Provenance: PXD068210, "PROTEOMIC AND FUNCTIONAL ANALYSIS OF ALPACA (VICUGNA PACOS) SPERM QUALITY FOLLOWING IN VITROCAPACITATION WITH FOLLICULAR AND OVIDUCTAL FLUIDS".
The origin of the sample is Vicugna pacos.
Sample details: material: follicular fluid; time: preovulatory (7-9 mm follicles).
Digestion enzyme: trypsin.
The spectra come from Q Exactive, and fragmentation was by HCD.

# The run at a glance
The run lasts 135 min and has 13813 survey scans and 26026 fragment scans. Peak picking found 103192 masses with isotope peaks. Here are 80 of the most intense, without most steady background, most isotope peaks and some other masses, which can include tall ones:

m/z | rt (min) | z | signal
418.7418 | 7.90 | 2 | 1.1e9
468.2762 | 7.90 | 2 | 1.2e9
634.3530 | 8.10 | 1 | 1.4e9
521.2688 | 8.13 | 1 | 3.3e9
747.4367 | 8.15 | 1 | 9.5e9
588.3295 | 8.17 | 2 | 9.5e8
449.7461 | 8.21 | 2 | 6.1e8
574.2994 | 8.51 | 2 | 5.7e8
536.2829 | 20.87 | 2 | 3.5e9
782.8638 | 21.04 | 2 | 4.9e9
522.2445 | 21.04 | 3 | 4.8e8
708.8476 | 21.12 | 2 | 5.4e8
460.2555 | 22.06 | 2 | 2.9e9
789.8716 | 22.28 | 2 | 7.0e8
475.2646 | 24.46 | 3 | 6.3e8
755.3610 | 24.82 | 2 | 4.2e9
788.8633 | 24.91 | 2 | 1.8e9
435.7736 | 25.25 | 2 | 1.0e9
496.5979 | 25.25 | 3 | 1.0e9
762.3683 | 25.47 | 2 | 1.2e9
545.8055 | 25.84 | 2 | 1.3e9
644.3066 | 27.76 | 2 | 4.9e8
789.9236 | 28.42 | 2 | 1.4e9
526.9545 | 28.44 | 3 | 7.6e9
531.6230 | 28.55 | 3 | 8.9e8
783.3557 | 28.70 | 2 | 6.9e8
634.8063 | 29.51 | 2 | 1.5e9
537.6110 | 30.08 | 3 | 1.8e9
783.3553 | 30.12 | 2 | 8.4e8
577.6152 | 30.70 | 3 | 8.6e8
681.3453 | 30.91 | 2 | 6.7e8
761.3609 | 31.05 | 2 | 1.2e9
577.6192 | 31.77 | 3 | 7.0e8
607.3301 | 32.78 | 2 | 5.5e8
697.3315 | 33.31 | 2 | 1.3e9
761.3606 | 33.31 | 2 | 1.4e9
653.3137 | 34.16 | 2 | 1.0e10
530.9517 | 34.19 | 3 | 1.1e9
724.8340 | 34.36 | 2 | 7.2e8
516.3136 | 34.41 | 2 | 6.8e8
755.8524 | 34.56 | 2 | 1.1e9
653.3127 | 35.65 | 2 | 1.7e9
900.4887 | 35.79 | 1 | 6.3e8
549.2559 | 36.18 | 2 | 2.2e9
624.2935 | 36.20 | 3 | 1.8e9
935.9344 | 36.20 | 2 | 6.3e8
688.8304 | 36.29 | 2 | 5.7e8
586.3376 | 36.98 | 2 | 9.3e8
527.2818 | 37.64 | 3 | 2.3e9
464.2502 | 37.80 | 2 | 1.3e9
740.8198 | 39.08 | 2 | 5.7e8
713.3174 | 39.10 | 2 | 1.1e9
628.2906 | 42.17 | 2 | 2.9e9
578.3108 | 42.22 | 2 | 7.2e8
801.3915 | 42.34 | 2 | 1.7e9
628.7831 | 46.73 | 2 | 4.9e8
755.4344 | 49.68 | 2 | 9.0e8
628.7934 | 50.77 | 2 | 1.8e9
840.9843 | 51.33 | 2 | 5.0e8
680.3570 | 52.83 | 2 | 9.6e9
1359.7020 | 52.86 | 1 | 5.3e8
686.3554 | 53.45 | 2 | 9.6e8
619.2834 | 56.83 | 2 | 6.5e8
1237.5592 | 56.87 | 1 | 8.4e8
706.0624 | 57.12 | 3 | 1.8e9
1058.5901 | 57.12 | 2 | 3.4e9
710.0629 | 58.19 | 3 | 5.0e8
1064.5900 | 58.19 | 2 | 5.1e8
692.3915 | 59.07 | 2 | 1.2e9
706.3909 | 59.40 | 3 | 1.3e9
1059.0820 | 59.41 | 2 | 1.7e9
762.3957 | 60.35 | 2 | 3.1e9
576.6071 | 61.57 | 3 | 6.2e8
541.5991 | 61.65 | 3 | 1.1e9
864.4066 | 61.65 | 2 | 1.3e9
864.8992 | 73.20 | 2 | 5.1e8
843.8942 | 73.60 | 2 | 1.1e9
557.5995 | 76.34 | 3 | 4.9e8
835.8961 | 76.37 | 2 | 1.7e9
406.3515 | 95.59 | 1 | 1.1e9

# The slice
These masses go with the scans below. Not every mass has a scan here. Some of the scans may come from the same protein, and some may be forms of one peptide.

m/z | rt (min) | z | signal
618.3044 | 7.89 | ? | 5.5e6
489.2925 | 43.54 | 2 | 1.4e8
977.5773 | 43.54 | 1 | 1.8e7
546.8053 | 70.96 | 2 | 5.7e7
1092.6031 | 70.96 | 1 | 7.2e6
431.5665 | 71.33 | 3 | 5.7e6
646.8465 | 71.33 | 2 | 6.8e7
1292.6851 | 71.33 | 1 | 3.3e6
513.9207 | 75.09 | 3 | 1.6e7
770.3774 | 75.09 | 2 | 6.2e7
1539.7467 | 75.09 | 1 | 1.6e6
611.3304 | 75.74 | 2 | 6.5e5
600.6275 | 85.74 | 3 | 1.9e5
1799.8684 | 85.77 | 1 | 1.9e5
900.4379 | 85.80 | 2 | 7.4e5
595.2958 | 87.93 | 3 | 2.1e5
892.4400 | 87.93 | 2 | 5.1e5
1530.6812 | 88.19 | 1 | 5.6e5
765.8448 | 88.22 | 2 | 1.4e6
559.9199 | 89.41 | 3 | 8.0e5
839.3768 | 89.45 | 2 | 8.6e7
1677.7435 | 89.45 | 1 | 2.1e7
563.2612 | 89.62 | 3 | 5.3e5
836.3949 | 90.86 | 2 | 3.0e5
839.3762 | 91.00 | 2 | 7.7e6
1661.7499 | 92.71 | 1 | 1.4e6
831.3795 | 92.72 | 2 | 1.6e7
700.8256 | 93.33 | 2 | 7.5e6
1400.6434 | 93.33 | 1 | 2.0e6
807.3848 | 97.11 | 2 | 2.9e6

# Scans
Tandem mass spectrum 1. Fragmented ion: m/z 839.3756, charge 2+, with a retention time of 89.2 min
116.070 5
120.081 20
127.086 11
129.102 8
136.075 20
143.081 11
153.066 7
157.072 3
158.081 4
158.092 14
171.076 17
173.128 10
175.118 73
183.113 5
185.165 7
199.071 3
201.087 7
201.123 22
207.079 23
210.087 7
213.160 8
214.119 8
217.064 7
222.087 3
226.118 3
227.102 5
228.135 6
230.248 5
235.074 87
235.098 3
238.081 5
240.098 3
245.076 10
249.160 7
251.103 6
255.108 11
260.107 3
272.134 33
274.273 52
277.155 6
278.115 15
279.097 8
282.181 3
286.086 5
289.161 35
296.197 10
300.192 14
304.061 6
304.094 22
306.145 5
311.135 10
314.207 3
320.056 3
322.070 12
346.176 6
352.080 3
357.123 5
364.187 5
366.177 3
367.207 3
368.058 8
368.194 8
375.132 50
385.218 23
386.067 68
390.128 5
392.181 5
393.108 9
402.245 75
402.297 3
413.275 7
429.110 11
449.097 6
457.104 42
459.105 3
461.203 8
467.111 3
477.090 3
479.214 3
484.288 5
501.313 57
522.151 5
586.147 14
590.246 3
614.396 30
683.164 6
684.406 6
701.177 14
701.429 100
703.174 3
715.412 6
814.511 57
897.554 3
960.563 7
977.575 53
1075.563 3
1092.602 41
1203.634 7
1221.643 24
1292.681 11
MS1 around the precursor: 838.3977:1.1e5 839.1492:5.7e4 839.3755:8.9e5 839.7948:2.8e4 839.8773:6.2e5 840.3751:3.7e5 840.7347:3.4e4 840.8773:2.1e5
ID: M[Oxidation]SC[Trioxidation]AEDYLSLVLNR (90%)
Peaks accounted for:
701.43	y6
235.07	b2
402.25	y3
175.12	y1
386.07	b3
814.51	y7
501.31	y4
977.58	y8
457.10	b4
1092.60	y9
289.16	y2
272.13	y2-NH3
614.40	y5
1221.64	y10
207.08	a2
385.22	y3-NH3
201.12	internal LS
136.08	Y immonium
171.08	b2-CH4SO
300.19	internal SLV
586.15	b5
158.09	y1-NH3
701.18	b6
322.07	b3-CH4SO
429.11	a4
1292.68	y11
245.08	internal ED
173.13	internal LS-CO
296.20	internal LSL-H2O
393.11	b4-CH4SO
279.10	internal DY
368.06	b3-H2O
213.16	internal LV
413.28	internal LSLV
201.09	internal AE
217.06	b2-H2O
249.16	internal YL-CO
185.17	internal LV-CO
1203.63	y10-H2O
346.18	internal YLS-H2O
684.41	y6-NH3
228.14	internal LN
251.10	internal DY-CO
277.16	internal YL
683.16	b6-H2O
392.18	internal DYL
484.29	y4-NH3
364.19	internal YLS
183.11	internal LS-H2O
522.15	b5-CH4SO
314.21	internal LSL
352.08	internal C[Trioxidation]AE
479.21	internal DYLS
282.18	internal SLV-H2O

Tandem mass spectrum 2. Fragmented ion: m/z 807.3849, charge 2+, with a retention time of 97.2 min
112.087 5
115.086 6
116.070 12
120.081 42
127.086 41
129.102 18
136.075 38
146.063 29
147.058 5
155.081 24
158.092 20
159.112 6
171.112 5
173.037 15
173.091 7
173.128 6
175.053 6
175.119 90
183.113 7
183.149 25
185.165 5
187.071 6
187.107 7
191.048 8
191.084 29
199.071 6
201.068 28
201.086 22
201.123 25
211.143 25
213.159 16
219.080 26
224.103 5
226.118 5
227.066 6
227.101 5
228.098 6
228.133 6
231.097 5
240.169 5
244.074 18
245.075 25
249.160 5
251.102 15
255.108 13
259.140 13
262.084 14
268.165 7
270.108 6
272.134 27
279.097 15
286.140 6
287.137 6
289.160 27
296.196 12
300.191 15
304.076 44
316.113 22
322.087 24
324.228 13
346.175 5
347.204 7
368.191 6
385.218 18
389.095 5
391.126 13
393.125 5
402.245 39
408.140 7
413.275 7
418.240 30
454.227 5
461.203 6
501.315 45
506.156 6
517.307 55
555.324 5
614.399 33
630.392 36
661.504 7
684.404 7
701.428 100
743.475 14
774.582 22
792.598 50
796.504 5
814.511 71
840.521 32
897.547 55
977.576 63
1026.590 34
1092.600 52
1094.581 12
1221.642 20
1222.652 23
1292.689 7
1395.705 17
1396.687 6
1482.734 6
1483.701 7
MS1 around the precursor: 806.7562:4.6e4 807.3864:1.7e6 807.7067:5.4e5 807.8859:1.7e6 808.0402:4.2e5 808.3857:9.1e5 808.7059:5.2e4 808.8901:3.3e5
Compared with scan 1, the neutral mass is about 63.98 Da lighter. Recurring here: scan 1's y4, y5, y6, y7, y8, y9, y10 and y11. Moved by the same mass: that scan's b3 to 322.09, b4 to 393.13.
ID: MSCAEDYLSLVLNR (99%)
Peaks accounted for:
701.43	y6
175.12	y1
814.51	y7
977.58	y8
1092.60	y9
501.32	y4
304.08	b3-H2O
402.25	y3
136.08	Y immonium
614.40	y5
191.08	a2
201.07	b2-H2O
272.13	y2-NH3
289.16	y2
219.08	b2
245.08	internal ED
201.12	internal LS
322.09	b3
1222.65	y10+i
316.11	internal AED
201.09	internal AE
158.09	y1-NH3
1221.64	y10
385.22	y3-NH3
244.07	internal SCA-H2O
1395.71	y12
213.16	internal LV
173.04	internal SC-H2O
251.10	internal DY-CO
300.19	internal SLV
279.10	internal DY
262.08	internal SCA
391.13	internal SCAE
191.05	internal SC
173.09	internal AE-CO
408.14	internal EDY
183.11	internal LS-H2O
413.28	internal LSLV
1292.69	y11
684.40	y6-NH3
227.07	internal ED-H2O
1482.73	y13
228.13	internal LN
173.13	internal LS-CO
175.05	internal CA
112.09	R-NH3 immonium
393.13	b4
185.17	internal LV-CO
147.06	internal CA-CO
796.50	y7-H2O

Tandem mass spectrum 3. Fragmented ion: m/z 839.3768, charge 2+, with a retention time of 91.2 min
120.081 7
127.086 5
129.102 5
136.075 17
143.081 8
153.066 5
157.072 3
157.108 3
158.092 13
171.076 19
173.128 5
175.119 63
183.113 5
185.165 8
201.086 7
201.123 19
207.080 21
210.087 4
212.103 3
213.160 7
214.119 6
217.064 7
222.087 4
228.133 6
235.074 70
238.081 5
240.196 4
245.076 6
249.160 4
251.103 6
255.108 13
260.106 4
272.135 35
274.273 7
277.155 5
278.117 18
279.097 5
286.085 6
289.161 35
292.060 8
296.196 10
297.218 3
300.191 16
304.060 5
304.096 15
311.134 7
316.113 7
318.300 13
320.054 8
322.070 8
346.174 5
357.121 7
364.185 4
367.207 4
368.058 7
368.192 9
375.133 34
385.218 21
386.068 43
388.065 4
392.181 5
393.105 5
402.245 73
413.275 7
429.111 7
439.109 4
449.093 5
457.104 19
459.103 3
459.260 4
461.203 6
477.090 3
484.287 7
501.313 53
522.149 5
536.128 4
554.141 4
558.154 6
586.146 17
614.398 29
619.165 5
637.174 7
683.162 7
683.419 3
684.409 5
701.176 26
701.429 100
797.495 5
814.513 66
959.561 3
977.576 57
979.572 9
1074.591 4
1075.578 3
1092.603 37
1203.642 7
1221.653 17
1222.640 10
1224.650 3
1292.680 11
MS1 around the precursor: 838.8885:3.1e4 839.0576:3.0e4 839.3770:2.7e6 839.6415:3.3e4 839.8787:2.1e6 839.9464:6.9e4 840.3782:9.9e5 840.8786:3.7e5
Same precursor as scan 1, but 2 min later. Shared peaks include scan 1's y4, y5, y6, y7, y8, y9, y10 and y11.
ID: M[Oxidation]SC[Trioxidation]AEDYLSLVLNR (90%)
Peaks accounted for:
701.43	y6
402.25	y3
235.07	b2
814.51	y7
175.12	y1
977.58	y8
501.31	y4
386.07	b3
1092.60	y9
289.16	y2
272.14	y2-NH3
614.40	y5
701.18	b6
385.22	y3-NH3
207.08	a2
201.12	internal LS
457.10	b4
171.08	b2-CH4SO
136.08	Y immonium
1221.65	y10
586.15	b5
300.19	internal SLV
158.09	y1-NH3
1292.68	y11
322.07	b3-CH4SO
185.17	internal LV-CO
217.06	b2-H2O
201.09	internal AE
484.29	y4-NH3
683.16	b6-H2O
213.16	internal LV
429.11	a4
368.06	b3-H2O
637.17	b6-CH4SO
316.11	internal AED
1203.64	y10-H2O
413.28	internal LSLV
251.10	internal DY-CO
228.13	internal LN
245.08	internal ED
558.15	a5
173.13	internal LS-CO
346.17	internal YLS-H2O
277.16	internal YL
684.41	y6-NH3
393.11	b4-CH4SO
392.18	internal DYL
279.10	internal DY
522.15	b5-CH4SO
183.11	internal LS-H2O
439.11	internal SC[Trioxidation]AE
364.19	internal YLS
249.16	internal YL-CO
1074.59	y9-H2O
959.56	y8-H2O
683.42	y6-H2O
157.11	y1-H2O
1075.58	y9-NH3

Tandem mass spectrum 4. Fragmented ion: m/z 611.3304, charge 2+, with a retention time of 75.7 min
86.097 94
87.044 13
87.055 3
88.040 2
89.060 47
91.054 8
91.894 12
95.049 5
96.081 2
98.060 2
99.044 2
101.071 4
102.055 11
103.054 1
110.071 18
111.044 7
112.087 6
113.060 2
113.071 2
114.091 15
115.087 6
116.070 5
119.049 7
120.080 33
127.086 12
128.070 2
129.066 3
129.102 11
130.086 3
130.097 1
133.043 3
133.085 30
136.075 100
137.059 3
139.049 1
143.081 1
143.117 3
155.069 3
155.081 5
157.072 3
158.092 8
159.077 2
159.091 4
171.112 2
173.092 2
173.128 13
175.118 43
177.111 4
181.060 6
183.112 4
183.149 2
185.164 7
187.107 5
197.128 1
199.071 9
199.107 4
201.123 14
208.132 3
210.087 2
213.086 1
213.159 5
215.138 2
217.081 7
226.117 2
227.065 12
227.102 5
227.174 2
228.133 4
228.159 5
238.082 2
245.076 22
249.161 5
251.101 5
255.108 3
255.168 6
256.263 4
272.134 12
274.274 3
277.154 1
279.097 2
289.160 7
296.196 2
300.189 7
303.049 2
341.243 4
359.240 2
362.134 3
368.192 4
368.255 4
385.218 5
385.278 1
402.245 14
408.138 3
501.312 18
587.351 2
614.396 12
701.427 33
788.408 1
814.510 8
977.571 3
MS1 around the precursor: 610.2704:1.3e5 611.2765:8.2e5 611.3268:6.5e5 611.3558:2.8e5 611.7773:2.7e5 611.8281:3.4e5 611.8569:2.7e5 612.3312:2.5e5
Compared with scan 2, the neutral mass is about 392.11 Da lighter. Shared peaks include that scan's y1, y2, y3, y4, y5, y6, y7 and y8.
ID: EDYLSLVLNR (90%)
Peaks accounted for:
136.08	Y immonium
86.10	L/I immonium
175.12	y1
701.43	y6
245.08	b2
501.31	y4
402.25	y3
201.12	internal LS
173.13	internal LS-CO
614.40	y5
227.07	b2-H2O
272.13	y2-NH3
102.06	a1
158.09	y1-NH3
814.51	y7
217.08	a2
289.16	y2
300.19	internal SLV
185.16	internal LV-CO
112.09	R-NH3 immonium
251.10	internal DY-CO
249.16	internal YL-CO
213.16	internal LV
385.22	y3-NH3
183.11	internal LS-H2O
228.13	internal LN
977.57	y8
87.06	N immonium
408.14	b3
88.04	D immonium
279.10	internal DY
277.15	internal YL

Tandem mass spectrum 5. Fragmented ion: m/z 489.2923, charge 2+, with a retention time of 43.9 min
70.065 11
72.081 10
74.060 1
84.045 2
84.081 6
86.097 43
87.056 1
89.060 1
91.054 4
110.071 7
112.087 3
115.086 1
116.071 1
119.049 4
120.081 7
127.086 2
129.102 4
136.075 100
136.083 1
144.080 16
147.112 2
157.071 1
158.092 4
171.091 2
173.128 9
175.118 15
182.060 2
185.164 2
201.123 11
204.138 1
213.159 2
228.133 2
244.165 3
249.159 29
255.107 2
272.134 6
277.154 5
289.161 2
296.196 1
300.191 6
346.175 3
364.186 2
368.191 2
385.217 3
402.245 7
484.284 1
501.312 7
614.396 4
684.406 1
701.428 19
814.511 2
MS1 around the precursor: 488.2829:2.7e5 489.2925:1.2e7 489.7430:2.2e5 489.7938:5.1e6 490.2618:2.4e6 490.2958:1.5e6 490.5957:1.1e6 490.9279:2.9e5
Compared with scan 4, the neutral mass is about 244.08 Da lighter. Shared peaks include that scan's y1, y2, y3, y4, y5, y6 and y7.
ID: YLSLVLNR (99%)
Peaks accounted for:
136.08	Y immonium
86.10	L/I immonium
249.16	a2
701.43	y6
175.12	y1
201.12	internal LS
72.08	V immonium
173.13	internal LS-CO
501.31	y4
402.25	y3
272.13	y2-NH3
300.19	internal SLV
277.15	b2
614.40	y5
158.09	y1-NH3
385.22	y3-NH3
346.18	b3-H2O
112.09	R-NH3 immonium
185.16	internal LV-CO
289.16	y2
213.16	internal LV
228.13	internal LN
814.51	y7
364.19	b3
87.06	N immonium
684.41	y6-NH3
484.28	y4-NH3

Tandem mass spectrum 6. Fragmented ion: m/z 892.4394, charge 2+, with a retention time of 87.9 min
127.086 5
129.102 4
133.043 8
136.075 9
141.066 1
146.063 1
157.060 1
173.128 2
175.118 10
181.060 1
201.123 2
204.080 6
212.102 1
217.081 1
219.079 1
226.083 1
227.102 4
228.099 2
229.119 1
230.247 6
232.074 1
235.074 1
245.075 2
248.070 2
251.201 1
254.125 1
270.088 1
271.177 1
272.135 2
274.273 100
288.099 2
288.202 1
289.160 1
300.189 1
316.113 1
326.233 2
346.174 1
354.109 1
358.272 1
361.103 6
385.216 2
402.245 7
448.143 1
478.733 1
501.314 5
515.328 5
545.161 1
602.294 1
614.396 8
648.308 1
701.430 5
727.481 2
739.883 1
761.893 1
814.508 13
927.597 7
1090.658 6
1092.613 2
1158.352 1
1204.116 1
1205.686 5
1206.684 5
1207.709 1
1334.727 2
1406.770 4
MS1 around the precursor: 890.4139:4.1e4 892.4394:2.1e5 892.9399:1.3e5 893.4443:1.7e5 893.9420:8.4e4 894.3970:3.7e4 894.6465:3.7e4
ID: MSC[Carbamidomethyl]AEDYLSLVLNRL (99%)
Peaks accounted for:
814.51	y7
136.08	Y immonium
133.04	C(cam) immonium
614.40	y5
402.25	y3
927.60	y8
1090.66	y9
515.33	y4
1206.68	y10+i
1205.69	y10
1334.73	y11
385.22	y3-NH3
727.48	y6
316.11	internal AED
300.19	internal SLV
288.20	y2
219.08	b2
271.18	y2-NH3

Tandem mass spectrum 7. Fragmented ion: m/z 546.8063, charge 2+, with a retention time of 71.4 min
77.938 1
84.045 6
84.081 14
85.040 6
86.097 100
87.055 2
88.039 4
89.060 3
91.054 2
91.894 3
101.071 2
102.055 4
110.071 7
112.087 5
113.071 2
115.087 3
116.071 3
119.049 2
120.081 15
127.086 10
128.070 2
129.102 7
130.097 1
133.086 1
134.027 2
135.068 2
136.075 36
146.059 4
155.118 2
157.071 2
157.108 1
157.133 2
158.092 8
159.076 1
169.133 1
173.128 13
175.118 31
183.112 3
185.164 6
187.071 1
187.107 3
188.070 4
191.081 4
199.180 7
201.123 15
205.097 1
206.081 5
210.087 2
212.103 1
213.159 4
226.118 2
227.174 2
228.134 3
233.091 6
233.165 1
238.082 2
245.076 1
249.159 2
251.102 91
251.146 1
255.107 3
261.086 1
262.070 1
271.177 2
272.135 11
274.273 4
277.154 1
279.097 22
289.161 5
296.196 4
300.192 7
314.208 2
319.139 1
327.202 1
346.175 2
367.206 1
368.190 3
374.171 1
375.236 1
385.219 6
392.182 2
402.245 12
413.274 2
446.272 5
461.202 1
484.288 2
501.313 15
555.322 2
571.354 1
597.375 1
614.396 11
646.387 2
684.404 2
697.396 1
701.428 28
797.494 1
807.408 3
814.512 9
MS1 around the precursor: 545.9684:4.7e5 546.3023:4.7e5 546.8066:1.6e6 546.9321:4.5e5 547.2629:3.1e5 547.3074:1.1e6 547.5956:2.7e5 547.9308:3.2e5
Compared with scan 5, the neutral mass is about 115.03 Da heavier. Shared peaks include that scan's y1, y2, y3, y4, y5, y6 and y7. Shifted by that mass: that scan's b2 to 392.18 (b3 here).
ID: DYLSLVLNR (99%)
Peaks accounted for:
86.10	L/I immonium
251.10	a2
136.08	Y immonium
175.12	y1
701.43	y6
279.10	b2
201.12	internal LS
501.31	y4
173.13	internal LS-CO
402.25	y3
614.40	y5
272.14	y2-NH3
814.51	y7
158.09	y1-NH3
300.19	internal SLV
185.16	internal LV-CO
385.22	y3-NH3
289.16	y2
112.09	R-NH3 immonium
296.20	internal LSL-H2O
88.04	a1
213.16	internal LV
228.13	internal LN
183.11	internal LS-H2O
87.06	N immonium
684.40	y6-NH3
249.16	internal YL-CO
314.21	internal LSL
484.29	y4-NH3
392.18	b3
413.27	internal LSLV
461.20	b4-H2O
277.15	internal YL
261.09	b2-H2O
327.20	internal VLN
157.11	y1-H2O
374.17	b3-H2O
597.38	y5-NH3

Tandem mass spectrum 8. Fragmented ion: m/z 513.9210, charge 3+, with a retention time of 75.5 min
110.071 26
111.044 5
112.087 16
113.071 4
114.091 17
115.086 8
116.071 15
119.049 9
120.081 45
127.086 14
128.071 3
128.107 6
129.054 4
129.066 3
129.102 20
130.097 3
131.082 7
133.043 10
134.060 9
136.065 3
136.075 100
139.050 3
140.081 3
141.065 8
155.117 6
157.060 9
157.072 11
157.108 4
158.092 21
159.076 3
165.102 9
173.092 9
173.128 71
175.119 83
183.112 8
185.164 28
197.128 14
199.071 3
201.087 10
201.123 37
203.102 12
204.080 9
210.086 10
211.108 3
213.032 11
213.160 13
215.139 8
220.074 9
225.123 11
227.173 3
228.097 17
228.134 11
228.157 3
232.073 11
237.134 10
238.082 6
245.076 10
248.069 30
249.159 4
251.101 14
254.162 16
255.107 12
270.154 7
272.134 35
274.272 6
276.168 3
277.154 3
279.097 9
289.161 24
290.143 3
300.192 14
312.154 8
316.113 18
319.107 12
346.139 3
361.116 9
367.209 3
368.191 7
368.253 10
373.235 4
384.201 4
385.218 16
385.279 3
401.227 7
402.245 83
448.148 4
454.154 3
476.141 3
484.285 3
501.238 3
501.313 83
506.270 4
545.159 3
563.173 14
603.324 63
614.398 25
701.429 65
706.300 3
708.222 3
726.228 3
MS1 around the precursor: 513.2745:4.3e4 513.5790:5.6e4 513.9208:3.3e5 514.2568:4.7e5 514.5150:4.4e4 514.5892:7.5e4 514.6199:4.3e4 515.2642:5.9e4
Relative to scan 2, the neutral mass is about 74.01 Da lighter. Shared peaks include scan 2's y1, y2, y3, y4, y5 and y6. Shifted by that mass: scan 2's b3 to 248.07 (b2 here), b4 to 319.11 (b3 here).
ID: SC[Carbamidomethyl]AEDYLSLVLNR (99%)
Peaks accounted for:
136.08	Y immonium
175.12	y1
501.31	y4
402.25	y3
173.13	internal LS-CO
701.43	y6
201.12	internal LS
272.13	y2-NH3
248.07	b2
185.16	internal LV-CO
614.40	y5
289.16	y2
158.09	y1-NH3
316.11	internal AED
385.22	y3-NH3
112.09	R-NH3 immonium
251.10	internal DY-CO
563.17	b5
300.19	internal SLV
213.16	internal LV
319.11	b3
228.13	internal LN
232.07	internal C[Carbamidomethyl]A
201.09	internal AE
133.04	C(cam) immonium
245.08	internal ED
279.10	internal DY
204.08	internal C[Carbamidomethyl]A-CO
220.07	a2
173.09	internal AE-CO
361.12	internal C[Carbamidomethyl]AE
183.11	internal LS-H2O
448.15	b4
157.11	y1-H2O
249.16	internal YL-CO
484.29	y4-NH3
545.16	b5-H2O
708.22	b6-H2O
476.14	internal C[Carbamidomethyl]AED
277.15	internal YL

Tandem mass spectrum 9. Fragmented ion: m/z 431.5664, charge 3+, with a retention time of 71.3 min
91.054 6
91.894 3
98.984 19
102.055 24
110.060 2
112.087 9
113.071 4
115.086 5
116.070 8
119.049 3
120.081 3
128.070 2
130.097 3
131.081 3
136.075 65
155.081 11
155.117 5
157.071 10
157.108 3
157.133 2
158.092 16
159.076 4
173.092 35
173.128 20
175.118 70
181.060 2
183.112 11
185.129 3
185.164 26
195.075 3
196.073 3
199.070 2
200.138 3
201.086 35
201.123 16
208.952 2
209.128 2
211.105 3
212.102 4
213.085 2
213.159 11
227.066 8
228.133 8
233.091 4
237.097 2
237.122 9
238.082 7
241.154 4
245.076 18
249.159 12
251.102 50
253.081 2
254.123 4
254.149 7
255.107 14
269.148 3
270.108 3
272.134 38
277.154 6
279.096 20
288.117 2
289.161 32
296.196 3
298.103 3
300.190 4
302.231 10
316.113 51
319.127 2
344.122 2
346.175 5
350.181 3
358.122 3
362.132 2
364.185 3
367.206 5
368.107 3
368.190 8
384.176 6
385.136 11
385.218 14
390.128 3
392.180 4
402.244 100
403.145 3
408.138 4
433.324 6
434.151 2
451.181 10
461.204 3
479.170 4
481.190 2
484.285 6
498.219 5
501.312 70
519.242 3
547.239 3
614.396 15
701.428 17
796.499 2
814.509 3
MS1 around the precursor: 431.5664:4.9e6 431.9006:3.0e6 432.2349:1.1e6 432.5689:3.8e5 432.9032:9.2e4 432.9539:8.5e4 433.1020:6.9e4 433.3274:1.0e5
Compared with scan 4, this peptide measures about 71.03 Da heavier. The peaks in common include that scan's y1, y2, y3, y4, y5, y6 and y7. Moved by the same mass: scan 4's b2 to 316.11 (b3 here), b3 to 479.17 (b4 here).
ID: AEDYLSLVLNR (99%)
Peaks accounted for:
402.24	y3
501.31	y4
175.12	y1
136.08	Y immonium
316.11	b3
251.10	internal DY-CO
272.13	y2-NH3
173.09	a2
201.09	b2
289.16	y2
185.16	internal LV-CO
102.06	E immonium
173.13	internal LS-CO
279.10	internal DY
245.08	internal ED
701.43	y6
158.09	y1-NH3
201.12	internal LS
614.40	y5
385.22	y3-NH3
249.16	internal YL-CO
213.16	internal LV
183.11	internal LS-H2O
451.18	a4
112.09	R-NH3 immonium
228.13	internal LN
227.07	internal ED-H2O
277.15	internal YL
484.29	y4-NH3
346.18	internal YLS-H2O
392.18	internal DYL
479.17	b4
408.14	internal EDY
300.19	internal SLV
390.13	internal EDY-H2O
298.10	b3-H2O
814.51	y7
364.19	internal YLS
200.14	internal LN-CO
157.11	y1-H2O
288.12	a3
796.50	y7-H2O

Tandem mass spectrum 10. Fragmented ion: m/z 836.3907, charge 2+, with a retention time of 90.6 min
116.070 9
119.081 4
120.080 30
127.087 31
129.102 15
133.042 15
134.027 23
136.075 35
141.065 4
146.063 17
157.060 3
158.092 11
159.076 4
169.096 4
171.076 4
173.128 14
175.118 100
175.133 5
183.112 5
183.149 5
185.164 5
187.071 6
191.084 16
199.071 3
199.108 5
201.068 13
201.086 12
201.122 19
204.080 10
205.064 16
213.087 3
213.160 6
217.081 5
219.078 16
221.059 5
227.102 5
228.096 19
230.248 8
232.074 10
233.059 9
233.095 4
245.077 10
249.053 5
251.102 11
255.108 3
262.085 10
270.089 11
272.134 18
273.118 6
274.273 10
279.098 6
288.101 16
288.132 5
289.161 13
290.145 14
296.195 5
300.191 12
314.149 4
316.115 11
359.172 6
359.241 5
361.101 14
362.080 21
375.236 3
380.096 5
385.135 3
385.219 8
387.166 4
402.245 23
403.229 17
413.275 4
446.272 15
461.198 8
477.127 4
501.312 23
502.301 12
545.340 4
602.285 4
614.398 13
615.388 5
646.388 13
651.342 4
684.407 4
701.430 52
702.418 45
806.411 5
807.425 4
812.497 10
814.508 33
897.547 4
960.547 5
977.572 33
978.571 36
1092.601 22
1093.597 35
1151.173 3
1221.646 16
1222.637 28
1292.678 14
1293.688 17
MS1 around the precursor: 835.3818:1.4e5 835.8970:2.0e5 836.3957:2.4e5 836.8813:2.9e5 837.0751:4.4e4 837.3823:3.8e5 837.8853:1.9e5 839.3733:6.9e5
Against scan 6, the neutral mass is about 112.10 Da lighter. The peaks in common include scan 6's b2. Shifted by that mass: scan 6's y3 to 290.15 (y2 here), y4 to 403.23 (y3 here), y5 to 502.30 (y4 here), y6 to 615.39 (y5 here), y7 to 702.42 (y6 here).
ID: MSC[Carbamidomethyl]AEDYLSLVLN[Deamidated]R (85%)
Peaks accounted for:
175.12	y1
702.42	y6
978.57	y8
136.08	Y immonium
1093.60	y9
1222.64	y10
272.13	y2-H2O
403.23	y3
1293.69	y11
219.08	b2
191.08	a2
133.04	C(cam) immonium
361.10	b3-H2O
290.15	y2
201.07	b2-H2O
502.30	y4
300.19	internal SLV
158.09	y1-NH3
316.12	internal AED
385.22	y3-H2O
273.12	y2-NH3
615.39	y5
960.55	y8-H2O
413.28	internal LSLV
684.41	y6-H2O

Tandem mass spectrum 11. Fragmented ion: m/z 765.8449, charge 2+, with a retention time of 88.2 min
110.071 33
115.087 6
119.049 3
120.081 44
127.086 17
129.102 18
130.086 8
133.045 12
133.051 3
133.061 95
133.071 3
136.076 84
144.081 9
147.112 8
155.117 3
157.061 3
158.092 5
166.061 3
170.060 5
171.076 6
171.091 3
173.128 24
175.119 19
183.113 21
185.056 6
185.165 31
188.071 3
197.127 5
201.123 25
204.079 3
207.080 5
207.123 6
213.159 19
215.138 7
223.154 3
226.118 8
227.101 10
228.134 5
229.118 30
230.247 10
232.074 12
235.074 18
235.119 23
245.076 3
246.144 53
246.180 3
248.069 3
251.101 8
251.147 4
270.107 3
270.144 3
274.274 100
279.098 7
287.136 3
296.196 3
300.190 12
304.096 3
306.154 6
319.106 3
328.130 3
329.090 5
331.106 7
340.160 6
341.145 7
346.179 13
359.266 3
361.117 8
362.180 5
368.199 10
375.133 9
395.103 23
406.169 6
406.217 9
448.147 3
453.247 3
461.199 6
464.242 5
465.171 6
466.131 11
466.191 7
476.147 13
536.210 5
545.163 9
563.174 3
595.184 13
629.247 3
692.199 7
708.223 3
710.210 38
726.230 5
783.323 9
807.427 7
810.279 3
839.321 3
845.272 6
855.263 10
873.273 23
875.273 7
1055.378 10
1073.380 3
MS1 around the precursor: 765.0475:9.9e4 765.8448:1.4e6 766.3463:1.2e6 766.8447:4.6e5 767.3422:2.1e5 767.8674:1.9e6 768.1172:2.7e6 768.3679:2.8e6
ID: M[Oxidation]SC[Carbamidomethyl]AEDYLSLVLN (99%)
Peaks accounted for:
133.06	y1
136.08	Y immonium
246.14	y2
710.21	b6
229.12	y2-NH3
873.27	b7
395.10	b3
235.07	b2
595.18	b5
476.15	internal C[Carbamidomethyl]AED
300.19	internal SLV
855.26	b7-H2O
1055.38	b9-H2O
361.12	internal C[Carbamidomethyl]AE
331.11	b3-CH4SO
692.20	b6-H2O
845.27	a7
171.08	b2-CH4SO
207.08	a2
228.13	y2-H2O
319.11	internal SC[Carbamidomethyl]A
1073.38	b9
448.15	internal SC[Carbamidomethyl]AE

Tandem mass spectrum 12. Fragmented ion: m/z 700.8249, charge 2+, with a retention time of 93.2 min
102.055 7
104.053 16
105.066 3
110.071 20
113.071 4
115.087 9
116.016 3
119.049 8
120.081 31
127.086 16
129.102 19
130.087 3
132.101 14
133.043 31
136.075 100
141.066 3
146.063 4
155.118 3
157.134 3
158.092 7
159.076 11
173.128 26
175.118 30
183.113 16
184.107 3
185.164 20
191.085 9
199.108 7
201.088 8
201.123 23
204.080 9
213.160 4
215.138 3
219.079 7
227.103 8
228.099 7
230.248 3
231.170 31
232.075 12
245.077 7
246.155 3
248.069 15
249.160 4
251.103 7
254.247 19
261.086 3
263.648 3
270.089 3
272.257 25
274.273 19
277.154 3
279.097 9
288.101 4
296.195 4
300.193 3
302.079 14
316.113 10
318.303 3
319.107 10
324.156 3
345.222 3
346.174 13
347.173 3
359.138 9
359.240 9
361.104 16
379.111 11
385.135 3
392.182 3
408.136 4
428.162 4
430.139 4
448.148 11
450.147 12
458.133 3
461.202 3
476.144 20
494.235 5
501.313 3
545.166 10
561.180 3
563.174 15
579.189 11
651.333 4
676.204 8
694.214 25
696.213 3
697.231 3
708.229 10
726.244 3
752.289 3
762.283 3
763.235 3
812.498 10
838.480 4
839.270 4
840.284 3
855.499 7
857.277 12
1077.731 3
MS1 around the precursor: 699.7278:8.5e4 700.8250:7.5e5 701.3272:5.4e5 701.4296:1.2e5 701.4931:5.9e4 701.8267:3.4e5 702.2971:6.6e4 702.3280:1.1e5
Against scan 6, this peptide measures about 383.23 Da lighter. Shared peaks include that scan's b2. Shifted by that mass: scan 6's y4 to 132.10 (y1 here), y5 to 231.17 (y2 here).
ID: MSC[Carbamidomethyl]AEDYLSLVL (99%)
Peaks accounted for:
136.08	Y immonium
133.04	C(cam) immonium
231.17	y2
694.21	b6
476.14	internal C[Carbamidomethyl]AED
104.05	M immonium
132.10	y1
450.15	b4
857.28	b7
448.15	internal SC[Carbamidomethyl]AE
579.19	b5
379.11	b3
319.11	internal SC[Carbamidomethyl]A
316.11	internal AED
191.09	a2
676.20	b6-H2O
102.06	E immonium
219.08	b2
839.27	b7-H2O
408.14	internal EDY
213.16	y2-H2O
300.19	internal SLV
561.18	b5-H2O
392.18	internal DYL

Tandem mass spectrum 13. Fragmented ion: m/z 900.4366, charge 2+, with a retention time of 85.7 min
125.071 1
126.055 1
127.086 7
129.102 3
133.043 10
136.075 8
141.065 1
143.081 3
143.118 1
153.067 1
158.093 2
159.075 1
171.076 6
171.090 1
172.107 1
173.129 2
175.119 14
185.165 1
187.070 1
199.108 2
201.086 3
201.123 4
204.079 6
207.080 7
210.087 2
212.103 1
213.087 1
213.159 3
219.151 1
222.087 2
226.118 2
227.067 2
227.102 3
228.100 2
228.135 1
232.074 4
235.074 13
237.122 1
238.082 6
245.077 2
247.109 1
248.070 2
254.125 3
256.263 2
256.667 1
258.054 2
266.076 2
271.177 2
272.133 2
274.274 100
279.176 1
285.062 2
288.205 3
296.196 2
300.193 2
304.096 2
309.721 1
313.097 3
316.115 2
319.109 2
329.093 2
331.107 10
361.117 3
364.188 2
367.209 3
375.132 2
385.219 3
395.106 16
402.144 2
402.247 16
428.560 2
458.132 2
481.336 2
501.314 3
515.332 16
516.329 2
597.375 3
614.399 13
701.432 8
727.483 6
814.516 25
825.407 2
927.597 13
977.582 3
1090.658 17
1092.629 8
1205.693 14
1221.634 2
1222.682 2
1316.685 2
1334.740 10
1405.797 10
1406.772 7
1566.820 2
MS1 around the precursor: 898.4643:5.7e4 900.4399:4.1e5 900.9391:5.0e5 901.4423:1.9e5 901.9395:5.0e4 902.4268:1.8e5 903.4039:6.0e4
Compared with scan 6, this peptide measures about 15.99 Da heavier. The peaks in common include scan 6's y4, y5, y6, y7, y8, y9, y10 and y11. Moved by the same mass: scan 6's b2 to 235.07.
ID: M[Oxidation]SC[Carbamidomethyl]AEDYLSLVLNRL (99%)
Peaks accounted for:
814.52	y7
1090.66	y9
515.33	y4
395.11	b3
402.25	y3
1205.69	y10
614.40	y5
927.60	y8
235.07	b2
133.04	C(cam) immonium
1334.74	y11
331.11	b3-CH4SO
136.08	Y immonium
207.08	a2
171.08	b2-CH4SO
727.48	y6
385.22	y3-NH3
361.12	internal C[Carbamidomethyl]AE
288.21	y2
597.38	y5-NH3
316.12	internal AED
319.11	internal SC[Carbamidomethyl]A
300.19	internal SLV
364.19	internal YLS
271.18	y2-NH3
402.14	b4-CH4SO

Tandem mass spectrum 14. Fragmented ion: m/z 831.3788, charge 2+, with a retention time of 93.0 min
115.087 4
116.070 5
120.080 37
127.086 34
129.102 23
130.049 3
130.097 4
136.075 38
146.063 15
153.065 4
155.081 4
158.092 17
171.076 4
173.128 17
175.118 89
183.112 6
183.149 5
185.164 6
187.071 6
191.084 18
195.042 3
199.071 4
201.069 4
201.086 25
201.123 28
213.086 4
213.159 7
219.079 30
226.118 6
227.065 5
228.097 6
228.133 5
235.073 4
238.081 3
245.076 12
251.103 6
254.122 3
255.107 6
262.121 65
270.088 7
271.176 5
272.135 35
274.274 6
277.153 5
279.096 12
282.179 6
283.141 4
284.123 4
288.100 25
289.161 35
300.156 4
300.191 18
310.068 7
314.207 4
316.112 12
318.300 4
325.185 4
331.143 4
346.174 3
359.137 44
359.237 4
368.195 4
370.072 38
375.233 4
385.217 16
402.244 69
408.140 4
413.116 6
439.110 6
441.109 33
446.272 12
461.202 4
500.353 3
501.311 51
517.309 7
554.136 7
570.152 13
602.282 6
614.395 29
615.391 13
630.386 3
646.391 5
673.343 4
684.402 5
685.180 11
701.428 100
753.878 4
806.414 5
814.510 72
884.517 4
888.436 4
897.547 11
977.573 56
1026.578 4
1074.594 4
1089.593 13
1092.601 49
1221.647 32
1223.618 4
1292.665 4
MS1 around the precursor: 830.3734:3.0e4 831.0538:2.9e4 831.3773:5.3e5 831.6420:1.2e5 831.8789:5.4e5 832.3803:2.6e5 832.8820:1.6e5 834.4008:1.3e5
Compared with scan 1, the neutral mass is about 15.99 Da lighter. The peaks in common include that scan's y3, y4, y5, y6, y7, y8, y9 and y10. Moved by the same mass: that scan's b2 to 219.08, b3 to 370.07, b4 to 441.11, b5 to 570.15, b6 to 685.18.
ID: MSC[Trioxidation]AEDYLSLVLNR (90%)
Peaks accounted for:
701.43	y6
175.12	y1
814.51	y7
402.24	y3
977.57	y8
501.31	y4
1092.60	y9
370.07	b3
136.08	Y immonium
272.14	y2-NH3
289.16	y2
441.11	b4
1221.65	y10
219.08	b2
614.40	y5
201.12	internal LS
201.09	internal AE
191.08	a2
300.19	internal SLV
173.13	internal LS-CO
158.09	y1-NH3
385.22	y3-NH3
570.15	b5
316.11	internal AED
245.08	internal ED
279.10	internal DY
685.18	b6
213.16	internal LV
310.07	internal SC[Trioxidation]A
413.12	a4
439.11	internal SC[Trioxidation]AE
282.18	internal SLV-H2O
183.11	internal LS-H2O
251.10	internal DY-CO
185.16	internal LV-CO
277.15	internal YL
228.13	internal LN
684.40	y6-NH3
227.07	internal ED-H2O
201.07	b2-H2O
408.14	internal EDY
314.21	internal LSL
1074.59	y9-H2O

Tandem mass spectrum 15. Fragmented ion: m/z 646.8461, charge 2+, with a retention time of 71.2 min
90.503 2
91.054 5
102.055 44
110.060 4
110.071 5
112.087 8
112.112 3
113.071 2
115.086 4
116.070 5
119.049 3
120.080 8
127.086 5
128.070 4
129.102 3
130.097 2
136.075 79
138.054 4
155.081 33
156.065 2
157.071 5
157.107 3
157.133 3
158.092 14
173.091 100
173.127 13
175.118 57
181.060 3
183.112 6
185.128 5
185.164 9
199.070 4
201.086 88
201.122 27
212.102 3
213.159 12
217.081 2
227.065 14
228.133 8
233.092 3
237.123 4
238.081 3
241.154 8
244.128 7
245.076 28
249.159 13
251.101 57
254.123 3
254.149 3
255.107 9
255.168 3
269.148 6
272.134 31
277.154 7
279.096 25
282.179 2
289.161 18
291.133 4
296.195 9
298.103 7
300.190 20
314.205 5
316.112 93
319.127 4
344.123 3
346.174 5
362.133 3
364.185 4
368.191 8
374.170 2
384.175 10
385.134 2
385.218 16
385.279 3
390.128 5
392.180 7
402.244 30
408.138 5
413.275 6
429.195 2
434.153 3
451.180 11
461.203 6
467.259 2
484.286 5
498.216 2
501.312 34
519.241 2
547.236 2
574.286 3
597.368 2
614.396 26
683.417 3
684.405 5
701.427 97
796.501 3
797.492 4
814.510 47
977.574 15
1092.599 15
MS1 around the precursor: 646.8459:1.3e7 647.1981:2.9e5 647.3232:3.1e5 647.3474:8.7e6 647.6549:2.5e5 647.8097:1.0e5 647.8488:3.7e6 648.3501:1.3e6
Same neutral mass as scan 9, in a different charge state and at about the same time. Recurring here: that scan's b3, y1, y2, y3, y4, y5, y6 and y7.
ID: AEDYLSLVLNR (99%)
Peaks accounted for:
173.09	a2
701.43	y6
316.11	b3
201.09	b2
136.08	Y immonium
175.12	y1
251.10	internal DY-CO
814.51	y7
102.06	E immonium
501.31	y4
272.13	y2-NH3
402.24	y3
245.08	internal ED
201.12	internal LS
614.40	y5
279.10	internal DY
300.19	internal SLV
289.16	y2
385.22	y3-NH3
977.57	y8
1092.60	y9
227.07	internal ED-H2O
158.09	y1-NH3
173.13	internal LS-CO
249.16	internal YL-CO
213.16	internal LV
296.20	internal LSL-H2O
185.16	internal LV-CO
112.09	R-NH3 immonium
228.13	internal LN
392.18	internal DYL
298.10	b3-H2O
277.15	internal YL
183.11	internal LS-H2O
413.28	internal LSLV
484.29	y4-NH3
390.13	internal EDY-H2O
346.17	internal YLS-H2O
314.21	internal LSL
684.41	y6-NH3
408.14	internal EDY
364.19	internal YLS
796.50	y7-H2O
157.11	y1-H2O
683.42	y6-H2O
282.18	internal SLV-H2O
217.08	internal ED-CO
597.37	y5-NH3

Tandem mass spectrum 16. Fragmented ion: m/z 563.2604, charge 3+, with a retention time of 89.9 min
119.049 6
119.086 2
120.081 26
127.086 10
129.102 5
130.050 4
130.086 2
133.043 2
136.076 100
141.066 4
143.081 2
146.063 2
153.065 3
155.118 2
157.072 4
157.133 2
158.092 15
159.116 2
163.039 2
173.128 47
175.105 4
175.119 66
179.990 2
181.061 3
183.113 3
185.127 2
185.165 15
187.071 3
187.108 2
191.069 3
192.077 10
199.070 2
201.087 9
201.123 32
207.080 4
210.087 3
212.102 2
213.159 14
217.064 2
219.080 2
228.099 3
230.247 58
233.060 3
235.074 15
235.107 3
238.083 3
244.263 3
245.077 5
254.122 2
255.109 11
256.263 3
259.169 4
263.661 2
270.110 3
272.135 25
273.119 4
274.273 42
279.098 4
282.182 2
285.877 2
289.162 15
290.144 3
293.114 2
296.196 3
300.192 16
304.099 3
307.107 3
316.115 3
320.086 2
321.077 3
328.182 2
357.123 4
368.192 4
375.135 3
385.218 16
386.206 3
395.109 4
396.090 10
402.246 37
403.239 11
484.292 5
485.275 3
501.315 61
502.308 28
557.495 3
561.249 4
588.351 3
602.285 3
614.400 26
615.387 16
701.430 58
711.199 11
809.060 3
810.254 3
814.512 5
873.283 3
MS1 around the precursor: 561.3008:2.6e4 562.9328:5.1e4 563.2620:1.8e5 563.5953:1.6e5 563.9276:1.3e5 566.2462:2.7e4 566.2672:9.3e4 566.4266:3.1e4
ID: none found

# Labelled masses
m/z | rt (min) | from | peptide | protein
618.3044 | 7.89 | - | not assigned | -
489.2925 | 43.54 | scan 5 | YLSLVLNR | ALB
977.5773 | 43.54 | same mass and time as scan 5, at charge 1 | YLSLVLNR | ALB
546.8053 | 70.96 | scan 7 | DYLSLVLNR | ALB
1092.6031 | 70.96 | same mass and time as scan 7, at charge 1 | DYLSLVLNR | ALB
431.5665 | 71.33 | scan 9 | AEDYLSLVLNR | ALB
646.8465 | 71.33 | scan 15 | AEDYLSLVLNR | ALB
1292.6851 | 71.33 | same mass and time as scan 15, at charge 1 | AEDYLSLVLNR | ALB
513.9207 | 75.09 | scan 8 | SC[Carbamidomethyl]AEDYLSLVLNR | ALB
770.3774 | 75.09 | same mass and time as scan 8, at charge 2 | SC[Carbamidomethyl]AEDYLSLVLNR | ALB
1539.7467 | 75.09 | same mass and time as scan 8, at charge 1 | SC[Carbamidomethyl]AEDYLSLVLNR | ALB
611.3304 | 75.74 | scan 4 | EDYLSLVLNR | ALB
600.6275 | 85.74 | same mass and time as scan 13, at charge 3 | M[Oxidation]SC[Carbamidomethyl]AEDYLSLVLNRL | ALB
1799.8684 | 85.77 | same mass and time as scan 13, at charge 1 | M[Oxidation]SC[Carbamidomethyl]AEDYLSLVLNRL | ALB
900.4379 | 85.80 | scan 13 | M[Oxidation]SC[Carbamidomethyl]AEDYLSLVLNRL | ALB
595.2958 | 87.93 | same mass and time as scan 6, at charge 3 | MSC[Carbamidomethyl]AEDYLSLVLNRL | ALB
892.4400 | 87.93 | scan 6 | MSC[Carbamidomethyl]AEDYLSLVLNRL | ALB
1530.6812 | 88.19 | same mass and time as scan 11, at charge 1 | M[Oxidation]SC[Carbamidomethyl]AEDYLSLVLN | ALB
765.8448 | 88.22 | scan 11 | M[Oxidation]SC[Carbamidomethyl]AEDYLSLVLN | ALB
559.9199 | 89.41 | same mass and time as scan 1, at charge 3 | M[Oxidation]SC[Trioxidation]AEDYLSLVLNR | ALB
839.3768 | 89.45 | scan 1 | M[Oxidation]SC[Trioxidation]AEDYLSLVLNR | ALB
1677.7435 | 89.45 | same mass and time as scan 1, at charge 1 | M[Oxidation]SC[Trioxidation]AEDYLSLVLNR | ALB
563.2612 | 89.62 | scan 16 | not assigned | -
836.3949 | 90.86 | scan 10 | MSC[Carbamidomethyl]AEDYLSLVLN[Deamidated]R | ALB
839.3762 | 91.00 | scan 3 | M[Oxidation]SC[Trioxidation]AEDYLSLVLNR | ALB
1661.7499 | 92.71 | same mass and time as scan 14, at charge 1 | MSC[Trioxidation]AEDYLSLVLNR | ALB
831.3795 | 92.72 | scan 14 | MSC[Trioxidation]AEDYLSLVLNR | ALB
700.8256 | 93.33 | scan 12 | MSC[Carbamidomethyl]AEDYLSLVL | ALB
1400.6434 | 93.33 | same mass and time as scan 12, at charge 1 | MSC[Carbamidomethyl]AEDYLSLVL | ALB
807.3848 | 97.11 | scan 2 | MSCAEDYLSLVLNR | ALB

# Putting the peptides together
- Scans 1, 2, 3, 4, 5, 6, 7, 8, 9, 10, 11, 12, 13, 14 and 15: 9 peptides of Albumin (ALB, A0A6I9IHM8). These scans cover residues 469-483 of its 607 residues.